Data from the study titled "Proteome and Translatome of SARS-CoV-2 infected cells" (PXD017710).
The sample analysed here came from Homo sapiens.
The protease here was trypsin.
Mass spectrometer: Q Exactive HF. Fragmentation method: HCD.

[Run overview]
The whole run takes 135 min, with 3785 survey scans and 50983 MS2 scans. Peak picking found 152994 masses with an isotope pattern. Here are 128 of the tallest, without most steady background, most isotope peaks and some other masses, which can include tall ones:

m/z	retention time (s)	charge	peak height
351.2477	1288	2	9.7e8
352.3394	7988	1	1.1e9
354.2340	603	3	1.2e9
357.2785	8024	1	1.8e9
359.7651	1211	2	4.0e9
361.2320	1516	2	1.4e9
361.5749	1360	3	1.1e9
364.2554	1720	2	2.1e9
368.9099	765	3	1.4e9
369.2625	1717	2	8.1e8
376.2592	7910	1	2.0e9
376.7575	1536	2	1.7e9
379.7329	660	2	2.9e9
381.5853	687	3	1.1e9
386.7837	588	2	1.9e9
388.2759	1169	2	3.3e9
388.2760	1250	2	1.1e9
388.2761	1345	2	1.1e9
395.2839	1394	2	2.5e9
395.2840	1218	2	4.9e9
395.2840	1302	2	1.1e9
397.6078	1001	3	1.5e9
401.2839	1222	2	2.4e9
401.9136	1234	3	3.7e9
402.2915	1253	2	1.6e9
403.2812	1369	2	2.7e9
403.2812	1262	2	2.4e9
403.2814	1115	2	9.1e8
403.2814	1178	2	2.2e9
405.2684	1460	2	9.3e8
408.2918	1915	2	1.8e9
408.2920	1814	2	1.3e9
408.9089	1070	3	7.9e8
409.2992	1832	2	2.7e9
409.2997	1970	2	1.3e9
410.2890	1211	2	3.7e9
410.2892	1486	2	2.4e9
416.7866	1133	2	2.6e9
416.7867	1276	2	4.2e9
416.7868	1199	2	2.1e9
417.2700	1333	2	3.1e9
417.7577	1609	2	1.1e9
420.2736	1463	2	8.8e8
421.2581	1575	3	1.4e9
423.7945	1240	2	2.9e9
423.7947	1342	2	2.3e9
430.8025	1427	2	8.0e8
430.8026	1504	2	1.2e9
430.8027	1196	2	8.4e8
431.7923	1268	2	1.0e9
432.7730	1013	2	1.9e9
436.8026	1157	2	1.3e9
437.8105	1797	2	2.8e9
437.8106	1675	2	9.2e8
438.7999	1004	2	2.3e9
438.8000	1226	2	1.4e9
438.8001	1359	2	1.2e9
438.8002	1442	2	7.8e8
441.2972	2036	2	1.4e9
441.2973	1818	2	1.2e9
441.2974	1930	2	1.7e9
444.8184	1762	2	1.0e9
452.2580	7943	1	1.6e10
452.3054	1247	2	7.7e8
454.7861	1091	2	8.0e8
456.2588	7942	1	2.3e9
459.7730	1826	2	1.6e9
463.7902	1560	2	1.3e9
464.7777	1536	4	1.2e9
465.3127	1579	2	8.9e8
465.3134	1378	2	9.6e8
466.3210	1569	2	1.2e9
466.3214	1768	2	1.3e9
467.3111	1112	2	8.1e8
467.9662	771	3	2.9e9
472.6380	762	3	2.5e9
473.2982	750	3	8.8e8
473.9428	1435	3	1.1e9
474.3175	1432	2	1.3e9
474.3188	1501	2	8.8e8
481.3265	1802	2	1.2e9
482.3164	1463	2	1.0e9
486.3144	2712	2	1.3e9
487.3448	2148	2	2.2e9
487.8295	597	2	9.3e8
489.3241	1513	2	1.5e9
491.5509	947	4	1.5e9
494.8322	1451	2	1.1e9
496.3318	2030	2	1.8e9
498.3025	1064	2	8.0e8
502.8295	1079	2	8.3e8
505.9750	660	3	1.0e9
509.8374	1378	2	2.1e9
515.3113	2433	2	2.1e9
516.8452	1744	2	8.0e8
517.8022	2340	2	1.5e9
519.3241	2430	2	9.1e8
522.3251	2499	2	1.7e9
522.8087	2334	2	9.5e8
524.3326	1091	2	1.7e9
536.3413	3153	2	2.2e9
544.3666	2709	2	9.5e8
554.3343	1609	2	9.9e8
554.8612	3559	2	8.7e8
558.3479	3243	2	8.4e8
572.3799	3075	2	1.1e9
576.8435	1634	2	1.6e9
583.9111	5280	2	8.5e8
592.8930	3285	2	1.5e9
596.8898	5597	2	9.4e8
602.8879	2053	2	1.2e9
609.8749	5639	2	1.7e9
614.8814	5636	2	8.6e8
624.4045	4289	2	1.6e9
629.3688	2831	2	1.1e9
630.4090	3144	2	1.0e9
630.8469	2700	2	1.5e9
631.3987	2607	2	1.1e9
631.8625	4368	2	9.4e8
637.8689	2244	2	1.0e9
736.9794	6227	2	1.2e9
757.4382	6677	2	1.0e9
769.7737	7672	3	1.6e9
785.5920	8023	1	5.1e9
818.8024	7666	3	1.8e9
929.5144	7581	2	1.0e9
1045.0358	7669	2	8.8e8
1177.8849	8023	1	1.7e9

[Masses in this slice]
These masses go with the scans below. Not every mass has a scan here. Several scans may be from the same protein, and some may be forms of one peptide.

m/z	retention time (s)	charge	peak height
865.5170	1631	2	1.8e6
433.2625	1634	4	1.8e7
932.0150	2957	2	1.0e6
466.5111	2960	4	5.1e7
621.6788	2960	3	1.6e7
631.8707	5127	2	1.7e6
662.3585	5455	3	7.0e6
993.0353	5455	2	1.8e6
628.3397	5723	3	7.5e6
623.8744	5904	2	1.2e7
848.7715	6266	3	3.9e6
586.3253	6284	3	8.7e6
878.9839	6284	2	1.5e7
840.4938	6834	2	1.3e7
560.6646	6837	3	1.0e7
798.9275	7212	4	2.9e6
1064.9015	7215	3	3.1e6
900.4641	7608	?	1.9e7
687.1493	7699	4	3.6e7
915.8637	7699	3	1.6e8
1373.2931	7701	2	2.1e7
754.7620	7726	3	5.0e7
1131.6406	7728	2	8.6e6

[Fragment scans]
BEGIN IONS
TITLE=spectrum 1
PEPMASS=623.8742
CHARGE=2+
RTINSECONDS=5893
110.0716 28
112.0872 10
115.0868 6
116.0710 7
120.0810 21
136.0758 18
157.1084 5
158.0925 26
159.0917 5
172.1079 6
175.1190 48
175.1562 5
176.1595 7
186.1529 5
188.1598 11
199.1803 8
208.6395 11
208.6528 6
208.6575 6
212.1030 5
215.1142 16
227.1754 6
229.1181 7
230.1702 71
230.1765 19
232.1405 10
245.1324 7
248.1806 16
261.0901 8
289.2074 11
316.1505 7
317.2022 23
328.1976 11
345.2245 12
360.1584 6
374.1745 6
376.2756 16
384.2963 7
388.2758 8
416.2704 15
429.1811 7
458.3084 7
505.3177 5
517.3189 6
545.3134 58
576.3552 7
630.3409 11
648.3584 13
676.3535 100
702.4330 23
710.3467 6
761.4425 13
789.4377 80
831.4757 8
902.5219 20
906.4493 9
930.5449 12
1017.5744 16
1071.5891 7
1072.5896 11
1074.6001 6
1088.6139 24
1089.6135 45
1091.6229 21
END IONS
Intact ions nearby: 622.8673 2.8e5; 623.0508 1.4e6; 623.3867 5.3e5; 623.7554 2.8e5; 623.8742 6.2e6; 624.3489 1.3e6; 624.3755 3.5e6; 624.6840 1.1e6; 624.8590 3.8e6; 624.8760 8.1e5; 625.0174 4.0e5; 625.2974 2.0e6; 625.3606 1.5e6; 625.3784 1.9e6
Peak assignments:
y1 +R 175.1190
y2 +G 232.1405
y3 +L 345.2245
y4 +I 458.3084
y6 +ML 702.4330
y7 +E 831.4757
y8 +V 930.5449
b1 +[TMT6plex]-S 317.2022
b2 +V 416.2704
b3 +E 545.3134
b4 +M 676.3535
b5 +L 789.4377
b6 +I 902.5219
y1-H2O 157.1084
y1-NH3 158.0925
y2-NH3 215.1142
y3-NH3 328.1976
a1 289.2074
a2 388.2758
a3 517.3189
a4 648.3584
a5 761.4425
internal LI-CO 199.1803
internal LI 227.1754
internal VE 229.1181
internal ML 245.1324
internal EM 261.0901
internal VEM 360.1584
internal EML 374.1745
imm(R-NH3) 112.0872
intact tag 230.1702
Top candidate: [TMT6plex]-SVEMLILGR
How sure: 0.99

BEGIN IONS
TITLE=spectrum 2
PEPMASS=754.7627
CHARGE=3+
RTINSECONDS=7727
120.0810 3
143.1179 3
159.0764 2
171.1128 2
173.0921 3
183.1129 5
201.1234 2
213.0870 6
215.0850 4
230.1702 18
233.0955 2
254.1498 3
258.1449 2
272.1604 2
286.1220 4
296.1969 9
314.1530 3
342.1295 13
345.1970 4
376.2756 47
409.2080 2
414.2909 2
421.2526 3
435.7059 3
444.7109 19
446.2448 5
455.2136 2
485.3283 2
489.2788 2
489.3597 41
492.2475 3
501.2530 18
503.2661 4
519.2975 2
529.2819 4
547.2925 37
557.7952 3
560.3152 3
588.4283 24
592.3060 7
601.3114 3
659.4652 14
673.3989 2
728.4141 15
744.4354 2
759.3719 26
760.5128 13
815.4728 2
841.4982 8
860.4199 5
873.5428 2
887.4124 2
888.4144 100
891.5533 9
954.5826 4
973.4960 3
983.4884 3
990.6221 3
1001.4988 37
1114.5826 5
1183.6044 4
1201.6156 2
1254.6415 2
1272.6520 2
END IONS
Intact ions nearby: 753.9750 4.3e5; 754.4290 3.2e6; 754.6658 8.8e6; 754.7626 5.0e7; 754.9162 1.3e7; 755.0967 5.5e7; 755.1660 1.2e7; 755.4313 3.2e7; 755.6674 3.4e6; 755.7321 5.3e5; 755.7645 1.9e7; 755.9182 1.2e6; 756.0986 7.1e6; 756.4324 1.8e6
Peak assignments:
y1 +K[TMT6plex] 376.2756
y2 +L 489.3597
y3 +V 588.4283
y4 +A 659.4652
y5 +T 760.5128
y6 +M 891.5533
y7 +V 990.6221
b1 +[TMT6plex]-D 345.1970
b2 +T 446.2448
b3 +T 547.2925
b5 +PD 759.3719
b6 +E 888.4144
b7 +L 1001.4988
b8 +L 1114.5826
b9 +S 1201.6156
b10 +A 1272.6520
y6-H2O 873.5428
b3-H2O 529.2819
b7-H2O 983.4884
b9-H2O 1183.6044
b10-H2O 1254.6415
a3 519.2975
a6 860.4199
internal AV-CO 143.1179
internal SA 159.0764
internal AV 171.1128
internal TA 173.0921
internal LS-H2O 183.1129
internal LS 201.1234
internal PD 213.0870
internal MT-H2O 215.0850
internal MT 233.0955
internal LSA-H2O 254.1498
internal SAV 258.1449
internal LSA 272.1604
internal PDE 342.1295
internal PDEL 455.2136
intact tag 230.1702
Top candidate: [TMT6plex]-DTTPDELLSAVMTAVLK[TMT6plex]
How sure: 0.99

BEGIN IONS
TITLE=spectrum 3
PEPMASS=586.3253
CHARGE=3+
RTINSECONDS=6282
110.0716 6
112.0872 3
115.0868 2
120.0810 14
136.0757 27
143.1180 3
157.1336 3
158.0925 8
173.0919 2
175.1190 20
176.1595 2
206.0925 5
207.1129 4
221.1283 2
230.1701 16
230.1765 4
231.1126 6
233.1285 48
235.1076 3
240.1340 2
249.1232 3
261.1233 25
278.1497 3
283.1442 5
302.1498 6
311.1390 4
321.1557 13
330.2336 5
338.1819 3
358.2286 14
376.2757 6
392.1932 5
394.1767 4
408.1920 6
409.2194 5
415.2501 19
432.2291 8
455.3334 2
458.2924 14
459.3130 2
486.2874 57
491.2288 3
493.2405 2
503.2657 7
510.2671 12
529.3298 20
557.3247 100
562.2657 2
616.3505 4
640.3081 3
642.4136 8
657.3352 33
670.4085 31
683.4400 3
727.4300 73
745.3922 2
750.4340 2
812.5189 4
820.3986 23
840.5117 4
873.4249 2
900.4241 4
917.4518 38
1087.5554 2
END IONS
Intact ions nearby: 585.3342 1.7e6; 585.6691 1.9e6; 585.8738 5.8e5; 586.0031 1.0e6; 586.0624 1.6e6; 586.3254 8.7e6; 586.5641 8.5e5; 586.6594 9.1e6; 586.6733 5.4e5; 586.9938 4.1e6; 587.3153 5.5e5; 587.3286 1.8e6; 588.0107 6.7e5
Peak assignments:
y1 +R 175.1190
y2 +Y 338.1819
y3 +A 409.2194
y4 +T 510.2671
y5 +F 657.3352
y6 +Y 820.3986
y7 +P 917.4518
y9 +GI 1087.5554
b1 +[TMT6plex]-Q 358.2286
b2 +G 415.2501
b3 +A 486.2874
b4 +A 557.3247
b5 +I 670.4085
b6 +G 727.4300
b7 +I 840.5117
y1-NH3 158.0925
y2-NH3 321.1557
y3-NH3 392.1932
y4-NH3 493.2405
y5-NH3 640.3081
y7-NH3 900.4241
a1 330.2336
a3 458.2924
a4 529.3298
a5 642.4136
a7 812.5189
internal TA 173.0919
internal AY-CO 207.1129
internal FT-CO 221.1283
internal FT-H2O 231.1126
internal PY-CO 233.1285
internal AY 235.1076
internal FT 249.1232
internal PY 261.1233
internal YF-CO 283.1442
internal YF 311.1390
internal PYF 408.1920
imm(R-NH3) 112.0872
imm(F) 120.0810
imm(Y) 136.0757
intact tag 230.1701
Top candidate: [TMT6plex]-QGAAIGIPYFTAYR
How sure: 0.99

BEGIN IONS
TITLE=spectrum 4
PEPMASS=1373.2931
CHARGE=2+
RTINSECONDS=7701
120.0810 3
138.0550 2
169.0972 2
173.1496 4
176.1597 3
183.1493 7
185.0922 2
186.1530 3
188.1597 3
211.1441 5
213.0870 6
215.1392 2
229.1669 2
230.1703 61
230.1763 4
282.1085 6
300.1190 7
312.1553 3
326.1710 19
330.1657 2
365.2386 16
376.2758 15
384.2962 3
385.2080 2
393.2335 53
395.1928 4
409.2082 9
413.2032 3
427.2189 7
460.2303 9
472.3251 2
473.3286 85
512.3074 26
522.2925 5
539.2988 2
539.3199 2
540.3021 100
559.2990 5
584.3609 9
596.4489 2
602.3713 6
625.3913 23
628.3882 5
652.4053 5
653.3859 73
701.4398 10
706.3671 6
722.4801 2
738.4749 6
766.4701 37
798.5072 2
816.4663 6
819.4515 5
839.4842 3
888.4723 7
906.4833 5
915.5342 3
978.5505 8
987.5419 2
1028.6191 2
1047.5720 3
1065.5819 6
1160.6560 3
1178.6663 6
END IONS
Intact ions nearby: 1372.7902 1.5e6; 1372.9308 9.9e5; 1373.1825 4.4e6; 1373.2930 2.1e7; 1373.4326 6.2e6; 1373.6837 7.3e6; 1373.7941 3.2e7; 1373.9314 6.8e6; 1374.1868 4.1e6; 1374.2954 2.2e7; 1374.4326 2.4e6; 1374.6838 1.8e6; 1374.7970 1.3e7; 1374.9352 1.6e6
Peak assignments:
y1 +K[TMT6plex] 376.2758
y2 +P 473.3286
y3 +E 602.3713
y4 +V 701.4398
y5 +D 816.4663
y6 +V 915.5342
y7 +L 1028.6191
b1 +[TMT6plex]-Y 393.2335
b2 +F 540.3021
b3 +I 653.3859
b4 +L 766.4701
b6 +PD 978.5505
b7 +S 1065.5819
b8 +L 1178.6663
y3-H2O 584.3609
b2-H2O 522.2925
b7-H2O 1047.5720
b8-H2O 1160.6560
a1 365.2386
a2 512.3074
a3 625.3913
a4 738.4749
internal LP-CO 183.1493
internal PD-CO 185.0922
internal LP 211.1441
internal PD 213.0870
internal TL 215.1392
internal PDS-H2O 282.1085
internal PDS 300.1190
internal LDT-H2O 312.1553
internal LPD 326.1710
internal LDT 330.1657
internal LPDS 413.2032
internal PLDT 427.2189
imm(F) 120.0810
intact tag 230.1703
Top candidate: [TMT6plex]-YFILPDSLPLDTLLVDVEPK[TMT6plex]
How sure: 0.99

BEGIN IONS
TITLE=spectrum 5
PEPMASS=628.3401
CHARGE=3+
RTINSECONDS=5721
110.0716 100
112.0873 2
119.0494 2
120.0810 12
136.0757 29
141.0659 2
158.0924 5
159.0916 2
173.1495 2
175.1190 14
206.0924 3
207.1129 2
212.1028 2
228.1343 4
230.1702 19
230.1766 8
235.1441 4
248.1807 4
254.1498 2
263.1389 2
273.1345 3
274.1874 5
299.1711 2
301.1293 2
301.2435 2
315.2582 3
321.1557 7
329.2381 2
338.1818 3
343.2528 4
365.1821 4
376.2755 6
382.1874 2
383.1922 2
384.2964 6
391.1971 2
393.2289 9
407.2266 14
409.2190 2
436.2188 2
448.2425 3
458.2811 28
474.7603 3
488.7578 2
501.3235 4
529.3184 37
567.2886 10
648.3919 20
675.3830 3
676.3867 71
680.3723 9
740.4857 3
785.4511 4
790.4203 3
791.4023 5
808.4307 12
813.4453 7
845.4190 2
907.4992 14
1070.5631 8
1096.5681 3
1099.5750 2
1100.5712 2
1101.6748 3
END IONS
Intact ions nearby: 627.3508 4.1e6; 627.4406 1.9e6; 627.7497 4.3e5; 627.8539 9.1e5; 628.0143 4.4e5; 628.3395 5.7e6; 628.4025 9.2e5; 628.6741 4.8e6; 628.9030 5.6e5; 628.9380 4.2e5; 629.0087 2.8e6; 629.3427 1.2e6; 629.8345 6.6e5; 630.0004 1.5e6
Peak assignments:
y1 +R 175.1190
y2 +Y 338.1818
y3 +A 409.2190
y5 +GT 567.2886
y6 +L 680.3723
y7 +Q 808.4307
y8 +V 907.4992
y9 +Y 1070.5631
b1 +[TMT6plex]-I 343.2528
b2 +D 458.2811
b3 +A 529.3184
b4 +F 676.3867
b5 +H 813.4453
b5²⁺ 407.2266
b6²⁺ +Y 488.7578
y1-NH3 158.0924
y2-NH3 321.1557
y7-H2O 790.4203
y7-NH3 791.4023
a1 315.2582
a3 501.3235
a4 648.3919
a5 785.4511
internal VQ 228.1343
internal YV-CO 235.1441
internal YV 263.1389
internal HY-CO 273.1345
internal QLG 299.1711
internal HY 301.1293
internal YVQ 391.1971
imm(H) 110.0716
imm(R-NH3) 112.0873
imm(F) 120.0810
imm(Y) 136.0757
intact tag 230.1702
Top candidate: [TMT6plex]-IDAFHYVQLGTAYR
How sure: 0.99

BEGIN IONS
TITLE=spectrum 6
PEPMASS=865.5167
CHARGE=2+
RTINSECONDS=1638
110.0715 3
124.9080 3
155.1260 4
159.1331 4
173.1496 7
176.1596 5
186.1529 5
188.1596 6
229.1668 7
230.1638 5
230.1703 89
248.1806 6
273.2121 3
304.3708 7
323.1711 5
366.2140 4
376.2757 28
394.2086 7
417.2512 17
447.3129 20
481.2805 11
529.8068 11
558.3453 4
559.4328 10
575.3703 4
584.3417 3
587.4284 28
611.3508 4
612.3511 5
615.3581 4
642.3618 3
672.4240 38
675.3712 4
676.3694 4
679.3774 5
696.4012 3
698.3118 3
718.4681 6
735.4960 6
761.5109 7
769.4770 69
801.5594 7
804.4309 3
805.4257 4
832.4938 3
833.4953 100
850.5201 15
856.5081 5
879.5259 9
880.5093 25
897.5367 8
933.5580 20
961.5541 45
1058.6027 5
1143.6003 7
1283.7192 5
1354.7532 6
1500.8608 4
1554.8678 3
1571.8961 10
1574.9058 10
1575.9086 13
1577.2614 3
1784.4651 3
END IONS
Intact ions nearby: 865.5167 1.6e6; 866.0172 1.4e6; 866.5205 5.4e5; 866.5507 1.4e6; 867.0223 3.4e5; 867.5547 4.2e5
Peak assignments:
y1 +K[TMT6plex] 376.2757
y2 +A 447.3129
y3 +Q 575.3703
y4 +P 672.4240
y5 +P 769.4770
y6 +Q 897.5367
y8 +MD 1143.6003
b1 +[TMT6plex]-K[TMT6plex] 587.4284
b2 +M 718.4681
b3 +D 833.4953
b4 +Q 961.5541
b4²⁺ 481.2805
b5 +P 1058.6027
b5²⁺ 529.8068
b7 +PQ 1283.7192
b7²⁺ 642.3618
b8 +A 1354.7532
y3-NH3 558.3453
y6-NH3 880.5093
a1 559.4328
a4 933.5580
precursor-H2O²⁺ 856.5081
internal QPP 323.1711
internal PPQA 394.2086
intact tag 230.1703
Top candidate: [TMT6plex]-K[TMT6plex]MDQPPQAK[TMT6plex]
How sure: 0.99

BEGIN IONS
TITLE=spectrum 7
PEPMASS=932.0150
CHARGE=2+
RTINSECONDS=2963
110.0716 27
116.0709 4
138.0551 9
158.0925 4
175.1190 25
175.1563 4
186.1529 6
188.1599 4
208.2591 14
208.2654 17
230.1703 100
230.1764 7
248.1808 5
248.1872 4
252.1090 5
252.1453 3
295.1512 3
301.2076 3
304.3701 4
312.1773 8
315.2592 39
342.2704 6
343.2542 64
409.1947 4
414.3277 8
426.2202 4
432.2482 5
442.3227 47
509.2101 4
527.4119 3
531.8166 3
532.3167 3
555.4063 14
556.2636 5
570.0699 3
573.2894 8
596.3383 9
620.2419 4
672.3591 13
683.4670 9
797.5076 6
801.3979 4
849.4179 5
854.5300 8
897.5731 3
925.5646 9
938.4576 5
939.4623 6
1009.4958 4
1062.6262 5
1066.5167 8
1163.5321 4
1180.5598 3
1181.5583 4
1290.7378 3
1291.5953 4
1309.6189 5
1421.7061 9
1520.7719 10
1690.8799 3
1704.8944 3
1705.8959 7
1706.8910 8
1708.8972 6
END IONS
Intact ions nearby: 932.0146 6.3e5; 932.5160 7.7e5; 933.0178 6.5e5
Peak assignments:
y1 +R 175.1190
y2 +H 312.1773
y3 +N 426.2202
y4 +F 573.2894
y5 +V 672.3591
y6 +E 801.3979
y7 +H 938.4576
y8 +A 1009.4958
y9 +G 1066.5167
y10 +N 1180.5598
y12 +LQ 1421.7061
y13 +V 1520.7719
b1 +[TMT6plex]-I 343.2542
b2 +V 442.3227
b3 +L 555.4063
b4 +Q 683.4670
b5 +N 797.5076
b6 +G 854.5300
b7 +A 925.5646
b8 +H 1062.6262
b8²⁺ 531.8166
b9²⁺ +E 596.3383
b10 +V 1290.7378
y1-NH3 158.0925
y2-NH3 295.1512
y3-NH3 409.1947
y4-NH3 556.2636
y10-NH3 1163.5321
y11-NH3 1291.5953
a1 315.2592
a2 414.3277
a3 527.4119
a7 897.5731
internal NH 252.1090
imm(H) 110.0716
intact tag 230.1703
b8²⁺ 13C 532.3167
y7 13C 939.4623
y10 13C 1181.5583
Top candidate: [TMT6plex]-IVLQNGAHEVFNHR
How sure: 0.99

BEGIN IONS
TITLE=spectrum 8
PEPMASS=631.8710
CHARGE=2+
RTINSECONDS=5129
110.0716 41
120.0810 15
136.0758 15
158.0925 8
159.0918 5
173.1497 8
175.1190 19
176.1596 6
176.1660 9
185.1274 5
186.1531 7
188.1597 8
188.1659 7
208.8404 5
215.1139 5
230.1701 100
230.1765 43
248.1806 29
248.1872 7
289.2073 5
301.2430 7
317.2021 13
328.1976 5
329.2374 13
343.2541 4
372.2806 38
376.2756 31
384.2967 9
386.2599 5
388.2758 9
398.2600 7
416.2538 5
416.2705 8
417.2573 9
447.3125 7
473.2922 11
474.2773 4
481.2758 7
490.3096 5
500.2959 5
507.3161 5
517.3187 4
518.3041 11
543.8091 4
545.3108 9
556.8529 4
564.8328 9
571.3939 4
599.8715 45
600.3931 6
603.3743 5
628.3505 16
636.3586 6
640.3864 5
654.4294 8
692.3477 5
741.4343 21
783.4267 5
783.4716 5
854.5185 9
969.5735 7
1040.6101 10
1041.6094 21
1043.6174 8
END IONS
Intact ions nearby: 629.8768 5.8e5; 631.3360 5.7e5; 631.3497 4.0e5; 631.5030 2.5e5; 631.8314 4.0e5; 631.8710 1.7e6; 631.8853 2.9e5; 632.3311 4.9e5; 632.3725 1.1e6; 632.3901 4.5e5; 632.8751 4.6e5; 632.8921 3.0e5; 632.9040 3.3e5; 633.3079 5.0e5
Compared with scan 1, the neutral mass is about 15.99 Da heavier. Shared peaks include that scan's b1, b2, b3 and y1. Shifted by that mass: scan 1's b4 to 692.3477.
Peak assignments:
y1 +R 175.1190
y5 571.3939
b1 +[TMT6plex]-S 317.2021
b2 +V 416.2705
b3 +E 545.3108
b4 +M[Oxidation] 692.3477
y1-NH3 158.0925
y2-NH3 215.1139
y3-NH3 328.1976
y6-CH4SO 654.4294
y7-CH4SO 783.4716
b2-H2O 398.2600
b4-CH4SO 628.3505
b5-CH4SO 741.4343
b6-CH4SO 854.5185
a1 289.2073
a2 388.2758
a3 517.3187
precursor-CH4SO²⁺ 599.8715
intact tag 230.1701
Top candidate: [TMT6plex]-SVEM[Oxidation]LILGR
How sure: 0.90

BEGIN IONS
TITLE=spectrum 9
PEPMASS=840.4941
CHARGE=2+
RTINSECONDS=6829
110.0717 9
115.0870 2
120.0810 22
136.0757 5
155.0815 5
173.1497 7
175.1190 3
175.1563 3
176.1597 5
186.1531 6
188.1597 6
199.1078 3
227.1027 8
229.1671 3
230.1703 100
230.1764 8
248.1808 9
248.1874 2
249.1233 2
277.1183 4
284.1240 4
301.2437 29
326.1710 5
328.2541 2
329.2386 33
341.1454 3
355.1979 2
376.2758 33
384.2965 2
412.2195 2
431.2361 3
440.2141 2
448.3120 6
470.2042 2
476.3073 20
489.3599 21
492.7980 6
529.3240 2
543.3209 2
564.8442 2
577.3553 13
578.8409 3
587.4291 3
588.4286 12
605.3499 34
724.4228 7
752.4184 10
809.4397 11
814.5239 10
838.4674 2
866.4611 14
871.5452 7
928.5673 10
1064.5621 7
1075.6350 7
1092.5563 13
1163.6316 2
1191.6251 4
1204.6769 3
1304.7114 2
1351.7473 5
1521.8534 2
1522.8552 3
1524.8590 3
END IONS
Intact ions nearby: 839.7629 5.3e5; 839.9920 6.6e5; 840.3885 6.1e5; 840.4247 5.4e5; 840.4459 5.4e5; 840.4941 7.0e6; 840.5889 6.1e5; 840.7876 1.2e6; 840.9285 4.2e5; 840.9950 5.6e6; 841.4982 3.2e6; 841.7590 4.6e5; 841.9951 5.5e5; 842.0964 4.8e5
Peak assignments:
y1 +K[TMT6plex] 376.2758
y2 +L 489.3599
y3 +V 588.4286
y5 +PE 814.5239
y6 +G 871.5452
y7 +G 928.5673
y8 +F 1075.6350
y9 +E 1204.6769
y10 +F 1351.7473
b1 +[TMT6plex]-V 329.2386
b2 +F 476.3073
b3 +E 605.3499
b4 +F 752.4184
b5 +G 809.4397
b6 +G 866.4611
b8 +PE 1092.5563
b9 +V 1191.6251
b10 +L 1304.7114
a1 301.2437
a2 448.3120
a3 577.3553
a4 724.4228
a6 838.4674
a8 1064.5621
a9 1163.6316
internal GP 155.0815
internal PE-CO 199.1078
internal PE 227.1027
internal FE-CO 249.1233
internal FE 277.1183
internal GPE 284.1240
internal PEV 326.1710
internal GGPE 341.1454
imm(F) 120.0810
intact tag 230.1703
Top candidate: [TMT6plex]-VFEFGGPEVLK[TMT6plex]
How sure: 0.99

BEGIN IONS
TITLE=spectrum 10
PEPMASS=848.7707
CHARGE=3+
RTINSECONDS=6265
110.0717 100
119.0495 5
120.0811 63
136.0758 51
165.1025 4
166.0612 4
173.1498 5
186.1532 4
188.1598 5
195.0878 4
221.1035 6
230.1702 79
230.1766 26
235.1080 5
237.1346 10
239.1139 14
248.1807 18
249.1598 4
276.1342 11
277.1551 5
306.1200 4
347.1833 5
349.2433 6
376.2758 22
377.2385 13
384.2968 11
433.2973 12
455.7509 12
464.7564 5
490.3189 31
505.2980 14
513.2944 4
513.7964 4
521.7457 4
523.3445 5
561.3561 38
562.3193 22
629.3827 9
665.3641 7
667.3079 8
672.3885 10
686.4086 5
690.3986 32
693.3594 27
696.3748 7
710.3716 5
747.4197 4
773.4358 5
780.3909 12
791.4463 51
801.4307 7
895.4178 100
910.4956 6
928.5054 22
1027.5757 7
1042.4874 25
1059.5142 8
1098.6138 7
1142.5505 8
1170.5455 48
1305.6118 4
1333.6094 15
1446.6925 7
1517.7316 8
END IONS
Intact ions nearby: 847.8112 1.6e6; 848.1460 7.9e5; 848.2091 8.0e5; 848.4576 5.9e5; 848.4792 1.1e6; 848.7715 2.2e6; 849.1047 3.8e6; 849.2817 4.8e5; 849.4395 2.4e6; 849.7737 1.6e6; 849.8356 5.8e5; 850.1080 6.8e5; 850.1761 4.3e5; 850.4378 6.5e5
Peak assignments:
y1 +K[TMT6plex] 376.2758
y2 +G 433.2973
y3 +G 490.3189
y4 +A 561.3561
y5 +E 690.3986
y6 +T 791.4463
y7 +H 928.5054
y7²⁺ 464.7564
y8 +V 1027.5757
y9 +A 1098.6138
b1 +[TMT6plex]-F 377.2385
b2 +Q 505.2980
b3 +G 562.3193
b4 +M 693.3594
b5 +S 780.3909
b6 +D 895.4178
b7 +F 1042.4874
b8 +Q 1170.5455
b9 +Y 1333.6094
b10 +L 1446.6925
b11 +A 1517.7316
y5-H2O 672.3885
y6-H2O 773.4358
y7-H2O 910.4956
y7-H2O²⁺ 455.7509
a1 349.2433
a4 665.3641
a8 1142.5505
a9 1305.6118
internal HT-H2O 221.1035
internal VH 237.1346
internal HT 239.1139
internal YL-CO 249.1598
internal FQ 276.1342
internal YL 277.1551
imm(H) 110.0717
imm(F) 120.0811
imm(Y) 136.0758
intact tag 230.1702
Top candidate: [TMT6plex]-FQGMSDFQYLAVHTEAGGK[TMT6plex]
How sure: 0.99

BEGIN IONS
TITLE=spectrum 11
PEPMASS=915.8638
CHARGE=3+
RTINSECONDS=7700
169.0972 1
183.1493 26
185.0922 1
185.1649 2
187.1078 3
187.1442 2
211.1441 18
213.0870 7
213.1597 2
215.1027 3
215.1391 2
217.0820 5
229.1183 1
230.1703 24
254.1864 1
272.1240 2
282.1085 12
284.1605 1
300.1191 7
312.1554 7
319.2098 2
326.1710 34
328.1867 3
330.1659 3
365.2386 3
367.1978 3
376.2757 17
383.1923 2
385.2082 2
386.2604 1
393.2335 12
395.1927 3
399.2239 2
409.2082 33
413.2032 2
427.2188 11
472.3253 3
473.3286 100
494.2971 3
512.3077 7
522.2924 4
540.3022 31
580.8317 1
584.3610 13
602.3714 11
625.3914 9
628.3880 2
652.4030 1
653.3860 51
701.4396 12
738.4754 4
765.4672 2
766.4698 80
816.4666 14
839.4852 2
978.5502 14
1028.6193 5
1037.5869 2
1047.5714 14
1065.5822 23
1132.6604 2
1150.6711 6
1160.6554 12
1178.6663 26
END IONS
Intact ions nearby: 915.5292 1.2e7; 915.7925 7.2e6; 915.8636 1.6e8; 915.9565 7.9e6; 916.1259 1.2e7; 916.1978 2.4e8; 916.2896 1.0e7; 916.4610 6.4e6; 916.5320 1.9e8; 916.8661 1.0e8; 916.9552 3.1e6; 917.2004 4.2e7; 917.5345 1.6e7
The same neutral mass as scan 4, in a different charge state and at about the same time. The peaks in common include that scan's b7, b8, y1, y2, y3, y4, y5 and y7.
Peak assignments:
y1 +K[TMT6plex] 376.2757
y2 +P 473.3286
y3 +E 602.3714
y4 +V 701.4396
y5 +D 816.4666
y7 +LV 1028.6193
b1 +[TMT6plex]-Y 393.2335
b2 +F 540.3022
b3 +I 653.3860
b4 +L 766.4698
b6 +PD 978.5502
b7 +S 1065.5822
b8 +L 1178.6663
y3-H2O 584.3610
b2-H2O 522.2924
b7-H2O 1047.5714
b8-H2O 1160.6554
a1 365.2386
a2 512.3077
a3 625.3914
a4 738.4754
a7 1037.5869
a8 1150.6711
internal LP-CO 183.1493
internal PD-CO 185.0922
internal LV-CO 185.1649
internal VD-CO 187.1078
internal TL-CO 187.1442
internal LP 211.1441
internal PD 213.0870
internal LV 213.1597
internal VD 215.1027
internal TL 215.1391
internal DT 217.0820
internal LD 229.1183
internal PDS-H2O 282.1085
internal PDS 300.1191
internal LDT-H2O 312.1554
internal LPD 326.1710
internal LVD 328.1867
internal LDT 330.1659
internal LPDS 413.2032
internal PLDT 427.2188
intact tag 230.1703
Top candidate: [TMT6plex]-YFILPDSLPLDTLLVDVEPK[TMT6plex]
How sure: 0.99

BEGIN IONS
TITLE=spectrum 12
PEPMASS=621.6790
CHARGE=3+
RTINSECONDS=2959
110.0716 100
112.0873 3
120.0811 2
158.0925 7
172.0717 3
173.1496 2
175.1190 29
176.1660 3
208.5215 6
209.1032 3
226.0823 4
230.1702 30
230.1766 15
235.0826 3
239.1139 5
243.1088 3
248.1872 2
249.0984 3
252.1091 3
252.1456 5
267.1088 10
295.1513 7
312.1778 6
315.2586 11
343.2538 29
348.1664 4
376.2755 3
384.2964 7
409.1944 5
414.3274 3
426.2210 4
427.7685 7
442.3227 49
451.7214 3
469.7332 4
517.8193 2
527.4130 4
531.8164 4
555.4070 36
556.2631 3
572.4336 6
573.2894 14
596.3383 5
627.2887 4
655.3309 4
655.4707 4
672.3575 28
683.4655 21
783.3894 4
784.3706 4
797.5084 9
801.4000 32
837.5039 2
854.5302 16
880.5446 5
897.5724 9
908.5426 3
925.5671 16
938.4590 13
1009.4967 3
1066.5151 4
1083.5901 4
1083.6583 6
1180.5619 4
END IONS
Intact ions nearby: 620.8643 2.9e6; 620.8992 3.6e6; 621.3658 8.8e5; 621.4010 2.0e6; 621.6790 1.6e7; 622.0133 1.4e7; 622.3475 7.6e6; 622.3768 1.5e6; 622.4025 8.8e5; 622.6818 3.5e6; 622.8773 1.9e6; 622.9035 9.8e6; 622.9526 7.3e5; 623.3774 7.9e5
The same neutral mass as scan 7, in a different charge state and at about the same time. The peaks in common include that scan's y3, y4, y5, y6, y7, y8, y9 and y10.
Peak assignments:
y1 +R 175.1190
y2 +H 312.1778
y3 +N 426.2210
y4 +F 573.2894
y5 +V 672.3575
y6 +E 801.4000
y7 +H 938.4590
y7²⁺ 469.7332
y8 +A 1009.4967
y9 +G 1066.5151
y10 +N 1180.5619
b1 +[TMT6plex]-I 343.2538
b2 +V 442.3227
b3 +L 555.4070
b4 +Q 683.4655
b5 +N 797.5084
b6 +G 854.5302
b7 +A 925.5671
b8²⁺ +H 531.8164
b9²⁺ +E 596.3383
y1-NH3 158.0925
y2-NH3 295.1513
y3-NH3 409.1944
y4-NH3 556.2631
y5-NH3 655.3309
y6-H2O 783.3894
y6-NH3 784.3706
b6-NH3 837.5039
b7-NH3 908.5426
a1 315.2586
a2 414.3274
a3 527.4130
a4 655.4707
a7 897.5724
internal NG 172.0717
internal AH 209.1032
internal HE-CO 239.1139
internal QN 243.1088
internal HE-H2O 249.0984
internal NH 252.1091
internal HE 267.1088
imm(H) 110.0716
imm(R-NH3) 112.0873
imm(F) 120.0811
intact tag 230.1702
Top candidate: [TMT6plex]-IVLQNGAHEVFNHR
How sure: 0.99

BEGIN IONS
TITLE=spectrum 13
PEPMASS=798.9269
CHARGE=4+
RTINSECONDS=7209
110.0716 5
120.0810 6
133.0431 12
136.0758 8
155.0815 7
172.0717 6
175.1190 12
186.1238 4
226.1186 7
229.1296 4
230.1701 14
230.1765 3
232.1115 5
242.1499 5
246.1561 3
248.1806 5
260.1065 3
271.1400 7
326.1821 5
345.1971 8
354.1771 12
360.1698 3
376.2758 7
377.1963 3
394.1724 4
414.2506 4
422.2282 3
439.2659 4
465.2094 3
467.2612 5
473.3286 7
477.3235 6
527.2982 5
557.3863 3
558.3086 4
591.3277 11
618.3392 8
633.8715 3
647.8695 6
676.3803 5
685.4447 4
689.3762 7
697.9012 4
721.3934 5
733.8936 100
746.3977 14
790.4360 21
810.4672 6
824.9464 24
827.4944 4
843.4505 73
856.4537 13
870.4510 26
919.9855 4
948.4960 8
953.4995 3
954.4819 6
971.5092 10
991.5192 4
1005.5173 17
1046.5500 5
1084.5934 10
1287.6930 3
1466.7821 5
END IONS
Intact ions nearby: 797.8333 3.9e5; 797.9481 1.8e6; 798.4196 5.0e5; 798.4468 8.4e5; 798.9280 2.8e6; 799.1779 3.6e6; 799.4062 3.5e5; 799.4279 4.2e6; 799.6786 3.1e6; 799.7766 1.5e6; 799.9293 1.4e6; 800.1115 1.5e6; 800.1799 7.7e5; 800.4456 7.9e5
Peak assignments:
y1 +R 175.1190
y2 +A 246.1561
y3 +M 377.1963
y6 +GAI 618.3392
y7 +A 689.3762
y8 +G 746.3977
y9 +P 843.4505
y9²⁺ 422.2282
y10 +Q 971.5092
y11 +L 1084.5934
b1 +[TMT6plex]-D 345.1971
b3 +VN 558.3086
b5 +LR 827.4944
b5²⁺ 414.2506
b7²⁺ +PE 527.2982
b8²⁺ +Q 591.3277
b9²⁺ +L 647.8695
b10²⁺ +G 676.3803
b11 +D 1466.7821
b11²⁺ 733.8936
b12²⁺ +I 790.4360
b13²⁺ +C[Carbamidomethyl] 870.4510
b14²⁺ +V 919.9855
b15²⁺ +G 948.4960
b16²⁺ +N 1005.5173
y2-NH3 229.1296
y3-NH3 360.1698
y10-NH3 954.4819
b5-NH3 810.4672
internal PG 155.0815
internal GN 172.0717
internal QP 226.1186
internal C[Carbamidomethyl]V-CO 232.1115
internal QL 242.1499
internal C[Carbamidomethyl]V 260.1065
internal VGN 271.1400
internal QPGA 354.1771
internal PGAGAI 467.2612
imm(C(cam)) 133.0431
intact tag 230.1701
Top candidate: [TMT6plex]-DVNLRPEQLGDIC[Carbamidomethyl]VGNVLQPGAGAIMAR
How sure: 0.99
Another precursor seems to contribute: [TMT6plex]-TLLQGSGC[Carbamidomethyl]LAGIYLEDTK[TMT6plex] [z=3] - y1 376.2758, y2 477.3235, b3 557.3863, b4 685.4447, y4 721.3934, b8 1046.5500, b11 1287.6930

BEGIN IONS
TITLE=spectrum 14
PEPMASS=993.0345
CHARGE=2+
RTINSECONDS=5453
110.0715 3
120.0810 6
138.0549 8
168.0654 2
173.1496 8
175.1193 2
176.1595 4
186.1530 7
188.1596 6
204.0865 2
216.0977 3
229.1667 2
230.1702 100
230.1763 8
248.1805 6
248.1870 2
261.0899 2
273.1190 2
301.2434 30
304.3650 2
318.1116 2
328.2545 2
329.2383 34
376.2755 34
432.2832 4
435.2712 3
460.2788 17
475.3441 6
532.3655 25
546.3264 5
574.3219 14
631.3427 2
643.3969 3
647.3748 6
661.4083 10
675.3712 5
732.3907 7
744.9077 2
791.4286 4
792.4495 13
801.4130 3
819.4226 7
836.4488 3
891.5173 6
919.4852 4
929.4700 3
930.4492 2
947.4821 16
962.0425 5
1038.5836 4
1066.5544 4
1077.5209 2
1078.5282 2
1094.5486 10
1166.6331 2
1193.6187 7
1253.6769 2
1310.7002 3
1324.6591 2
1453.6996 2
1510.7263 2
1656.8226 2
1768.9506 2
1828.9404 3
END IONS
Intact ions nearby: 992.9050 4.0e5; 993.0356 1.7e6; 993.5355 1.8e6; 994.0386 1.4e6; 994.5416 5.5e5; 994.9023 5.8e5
Peak assignments:
y1 +K[TMT6plex] 376.2755
y2 +V 475.3441
y3 +G 532.3655
y4 +E 661.4083
y5 +M 792.4495
y6 +V 891.5173
y7 +F 1038.5836
y9 +SQ 1253.6769
y10 +G 1310.7002
y13 +MNT 1656.8226
b1 +[TMT6plex]-V 329.2383
b2 +M 460.2788
b3 +N 574.3219
b4 +T 675.3712
b5 +G 732.3907
b6 +S 819.4226
b7 +Q 947.4821
b8 +F 1094.5486
b9 +V 1193.6187
b10 +M 1324.6591
b11 +E 1453.6996
b12 +G 1510.7263
y4-H2O 643.3969
b6-H2O 801.4130
b7-H2O 929.4700
b7-NH3 930.4492
b8-NH3 1077.5209
a1 301.2434
a2 432.2832
a3 546.3264
a4 647.3748
a6 791.4286
a7 919.4852
a8 1066.5544
internal NT 216.0977
internal ME 261.0899
internal NTG 273.1190
internal MEG 318.1116
imm(F) 120.0810
intact tag 230.1702
b8-NH3 13C 1078.5282
Top candidate: [TMT6plex]-VMNTGSQFVMEGVK[TMT6plex]
How sure: 0.99

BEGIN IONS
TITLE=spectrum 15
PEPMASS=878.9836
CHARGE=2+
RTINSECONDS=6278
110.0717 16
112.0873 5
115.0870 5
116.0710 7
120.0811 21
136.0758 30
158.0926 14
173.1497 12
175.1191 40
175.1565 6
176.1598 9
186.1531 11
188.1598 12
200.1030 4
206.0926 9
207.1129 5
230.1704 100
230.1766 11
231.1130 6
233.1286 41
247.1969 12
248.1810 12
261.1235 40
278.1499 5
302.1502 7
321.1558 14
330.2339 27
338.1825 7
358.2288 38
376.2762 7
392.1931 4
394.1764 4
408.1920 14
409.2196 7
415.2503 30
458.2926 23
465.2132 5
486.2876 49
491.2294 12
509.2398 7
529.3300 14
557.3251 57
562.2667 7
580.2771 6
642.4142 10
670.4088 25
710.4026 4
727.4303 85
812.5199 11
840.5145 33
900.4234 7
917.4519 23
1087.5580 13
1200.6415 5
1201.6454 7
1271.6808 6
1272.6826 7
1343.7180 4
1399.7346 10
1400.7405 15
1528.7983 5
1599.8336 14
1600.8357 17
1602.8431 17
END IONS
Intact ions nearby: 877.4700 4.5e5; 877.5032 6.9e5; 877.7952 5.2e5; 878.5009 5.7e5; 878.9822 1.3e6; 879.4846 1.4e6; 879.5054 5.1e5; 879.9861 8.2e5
Same neutral mass as scan 3, at another charge and at about the same time. Recurring here: scan 3's b5, b6, b7, y1, y2, y3, y7 and y9.
Peak assignments:
y1 +R 175.1191
y2 +Y 338.1825
y3 +A 409.2196
y7 917.4519
y9 +GI 1087.5580
y10 +I 1200.6415
y11 +A 1271.6808
y13 +GA 1399.7346
b1 +[TMT6plex]-Q 358.2288
b2 +G 415.2503
b3 +A 486.2876
b4 +A 557.3251
b5 +I 670.4088
b6 +G 727.4303
b7 +I 840.5145
y1-NH3 158.0926
y2-NH3 321.1558
y3-NH3 392.1931
y7-NH3 900.4234
b6-NH3 710.4026
a1 330.2339
a3 458.2926
a4 529.3300
a5 642.4142
a7 812.5199
internal GAA 200.1030
internal PY-CO 233.1286
internal PY 261.1235
internal PYF 408.1920
internal PYFT 509.2398
internal PYFTA 580.2771
imm(R-NH3) 112.0873
imm(F) 120.0811
imm(Y) 136.0758
intact tag 230.1704
y10 13C 1201.6454
y11 13C 1272.6826
y13 13C 1400.7405
Top candidate: [TMT6plex]-QGAAIGIPYFTAYR
How sure: 0.99

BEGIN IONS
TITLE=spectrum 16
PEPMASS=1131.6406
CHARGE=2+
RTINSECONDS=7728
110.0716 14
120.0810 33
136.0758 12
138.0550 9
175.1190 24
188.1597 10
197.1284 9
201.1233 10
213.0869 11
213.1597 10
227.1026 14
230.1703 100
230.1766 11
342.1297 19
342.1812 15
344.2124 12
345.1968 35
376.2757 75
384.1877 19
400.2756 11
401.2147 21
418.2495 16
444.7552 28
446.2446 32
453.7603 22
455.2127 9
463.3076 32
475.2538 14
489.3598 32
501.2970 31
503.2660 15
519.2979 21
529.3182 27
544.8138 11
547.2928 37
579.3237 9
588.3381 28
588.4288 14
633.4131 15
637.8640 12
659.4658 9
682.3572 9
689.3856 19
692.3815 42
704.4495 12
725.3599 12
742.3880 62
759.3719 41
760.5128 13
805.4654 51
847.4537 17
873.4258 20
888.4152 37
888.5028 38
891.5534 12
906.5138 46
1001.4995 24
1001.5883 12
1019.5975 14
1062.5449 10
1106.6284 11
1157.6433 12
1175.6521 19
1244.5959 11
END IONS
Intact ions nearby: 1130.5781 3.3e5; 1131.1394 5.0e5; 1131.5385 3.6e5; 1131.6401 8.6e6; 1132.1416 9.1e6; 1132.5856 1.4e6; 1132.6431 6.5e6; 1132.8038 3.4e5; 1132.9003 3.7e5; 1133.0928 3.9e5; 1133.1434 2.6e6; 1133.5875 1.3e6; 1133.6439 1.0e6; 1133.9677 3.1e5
The same neutral mass as scan 2, in a different charge state and at about the same time. Recurring here: scan 2's b6, b7, y1, y2, y3, y4, y5 and y6.
Peak assignments:
y1 +K[TMT6plex] 376.2757
y2 +L 489.3598
y3 +V 588.4288
y4 +A 659.4658
y5 +T 760.5128
y6 +M 891.5534
b1 +[TMT6plex]-D 345.1968
b2 +T 446.2446
b3 +T 547.2928
b5 +PD 759.3719
b6 +E 888.4152
b7 +L 1001.4995
a2 418.2495
a3 519.2979
internal PDE 342.1297
internal PDEL 455.2127
intact tag 230.1703
Top candidate: [TMT6plex]-DTTPDELLSAVMTAVLK[TMT6plex]
How sure: 0.99

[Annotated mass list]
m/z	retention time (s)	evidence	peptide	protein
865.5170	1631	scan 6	[TMT6plex]-K[TMT6plex]MDQPPQAK[TMT6plex]	HSPA4
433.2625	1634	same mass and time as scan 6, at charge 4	[TMT6plex]-K[TMT6plex]MDQPPQAK[TMT6plex]	HSPA4
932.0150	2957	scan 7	[TMT6plex]-IVLQNGAHEVFNHR	CRYZ
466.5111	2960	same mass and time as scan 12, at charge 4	[TMT6plex]-IVLQNGAHEVFNHR	CRYZ
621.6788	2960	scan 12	[TMT6plex]-IVLQNGAHEVFNHR	CRYZ
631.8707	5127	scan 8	[TMT6plex]-SVEM[Oxidation]LILGR	SLC2A14 (or a close relative)
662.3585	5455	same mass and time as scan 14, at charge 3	[TMT6plex]-VMNTGSQFVMEGVK[TMT6plex]	SCFD1
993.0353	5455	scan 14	[TMT6plex]-VMNTGSQFVMEGVK[TMT6plex]	SCFD1
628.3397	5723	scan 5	[TMT6plex]-IDAFHYVQLGTAYR	NT5DC2
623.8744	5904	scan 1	[TMT6plex]-SVEMLILGR	SLC2A14 (or a close relative)
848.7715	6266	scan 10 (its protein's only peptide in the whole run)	[TMT6plex]-FQGMSDFQYLAVHTEAGGK[TMT6plex]	GTF3C5 (rests on one peptide)
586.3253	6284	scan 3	[TMT6plex]-QGAAIGIPYFTAYR	CRYZ
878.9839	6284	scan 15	[TMT6plex]-QGAAIGIPYFTAYR	CRYZ
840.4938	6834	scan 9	[TMT6plex]-VFEFGGPEVLK[TMT6plex]	CRYZ
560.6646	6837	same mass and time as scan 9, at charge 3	[TMT6plex]-VFEFGGPEVLK[TMT6plex]	CRYZ
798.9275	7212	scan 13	[TMT6plex]-DVNLRPEQLGDIC[Carbamidomethyl]VGNVLQPGAGAIMAR	ACAA1
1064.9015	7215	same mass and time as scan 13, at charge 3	[TMT6plex]-DVNLRPEQLGDIC[Carbamidomethyl]VGNVLQPGAGAIMAR	ACAA1
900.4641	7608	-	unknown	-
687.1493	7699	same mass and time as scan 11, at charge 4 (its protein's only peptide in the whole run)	[TMT6plex]-YFILPDSLPLDTLLVDVEPK[TMT6plex]	SNRPD1 (rests on one peptide)
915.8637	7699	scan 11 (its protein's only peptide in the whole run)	[TMT6plex]-YFILPDSLPLDTLLVDVEPK[TMT6plex]	SNRPD1 (rests on one peptide)
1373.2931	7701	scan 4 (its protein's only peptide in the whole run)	[TMT6plex]-YFILPDSLPLDTLLVDVEPK[TMT6plex]	SNRPD1 (rests on one peptide)
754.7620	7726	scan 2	[TMT6plex]-DTTPDELLSAVMTAVLK[TMT6plex]	ACAA1
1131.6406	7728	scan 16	[TMT6plex]-DTTPDELLSAVMTAVLK[TMT6plex]	ACAA1

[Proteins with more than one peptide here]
- Scans 2, 13 and 16: 2 peptides of 3-ketoacyl-CoA thiolase, peroxisomal (ACAA1, P09110). These scans cover residues 58-102 of its 424 residues.
- Scans 3, 7, 9, 12 and 15: 3 peptides of Quinone oxidoreductase (CRYZ, Q08257). These scans cover residues 13-23, 125-138 and 188-201 of its 329 residues.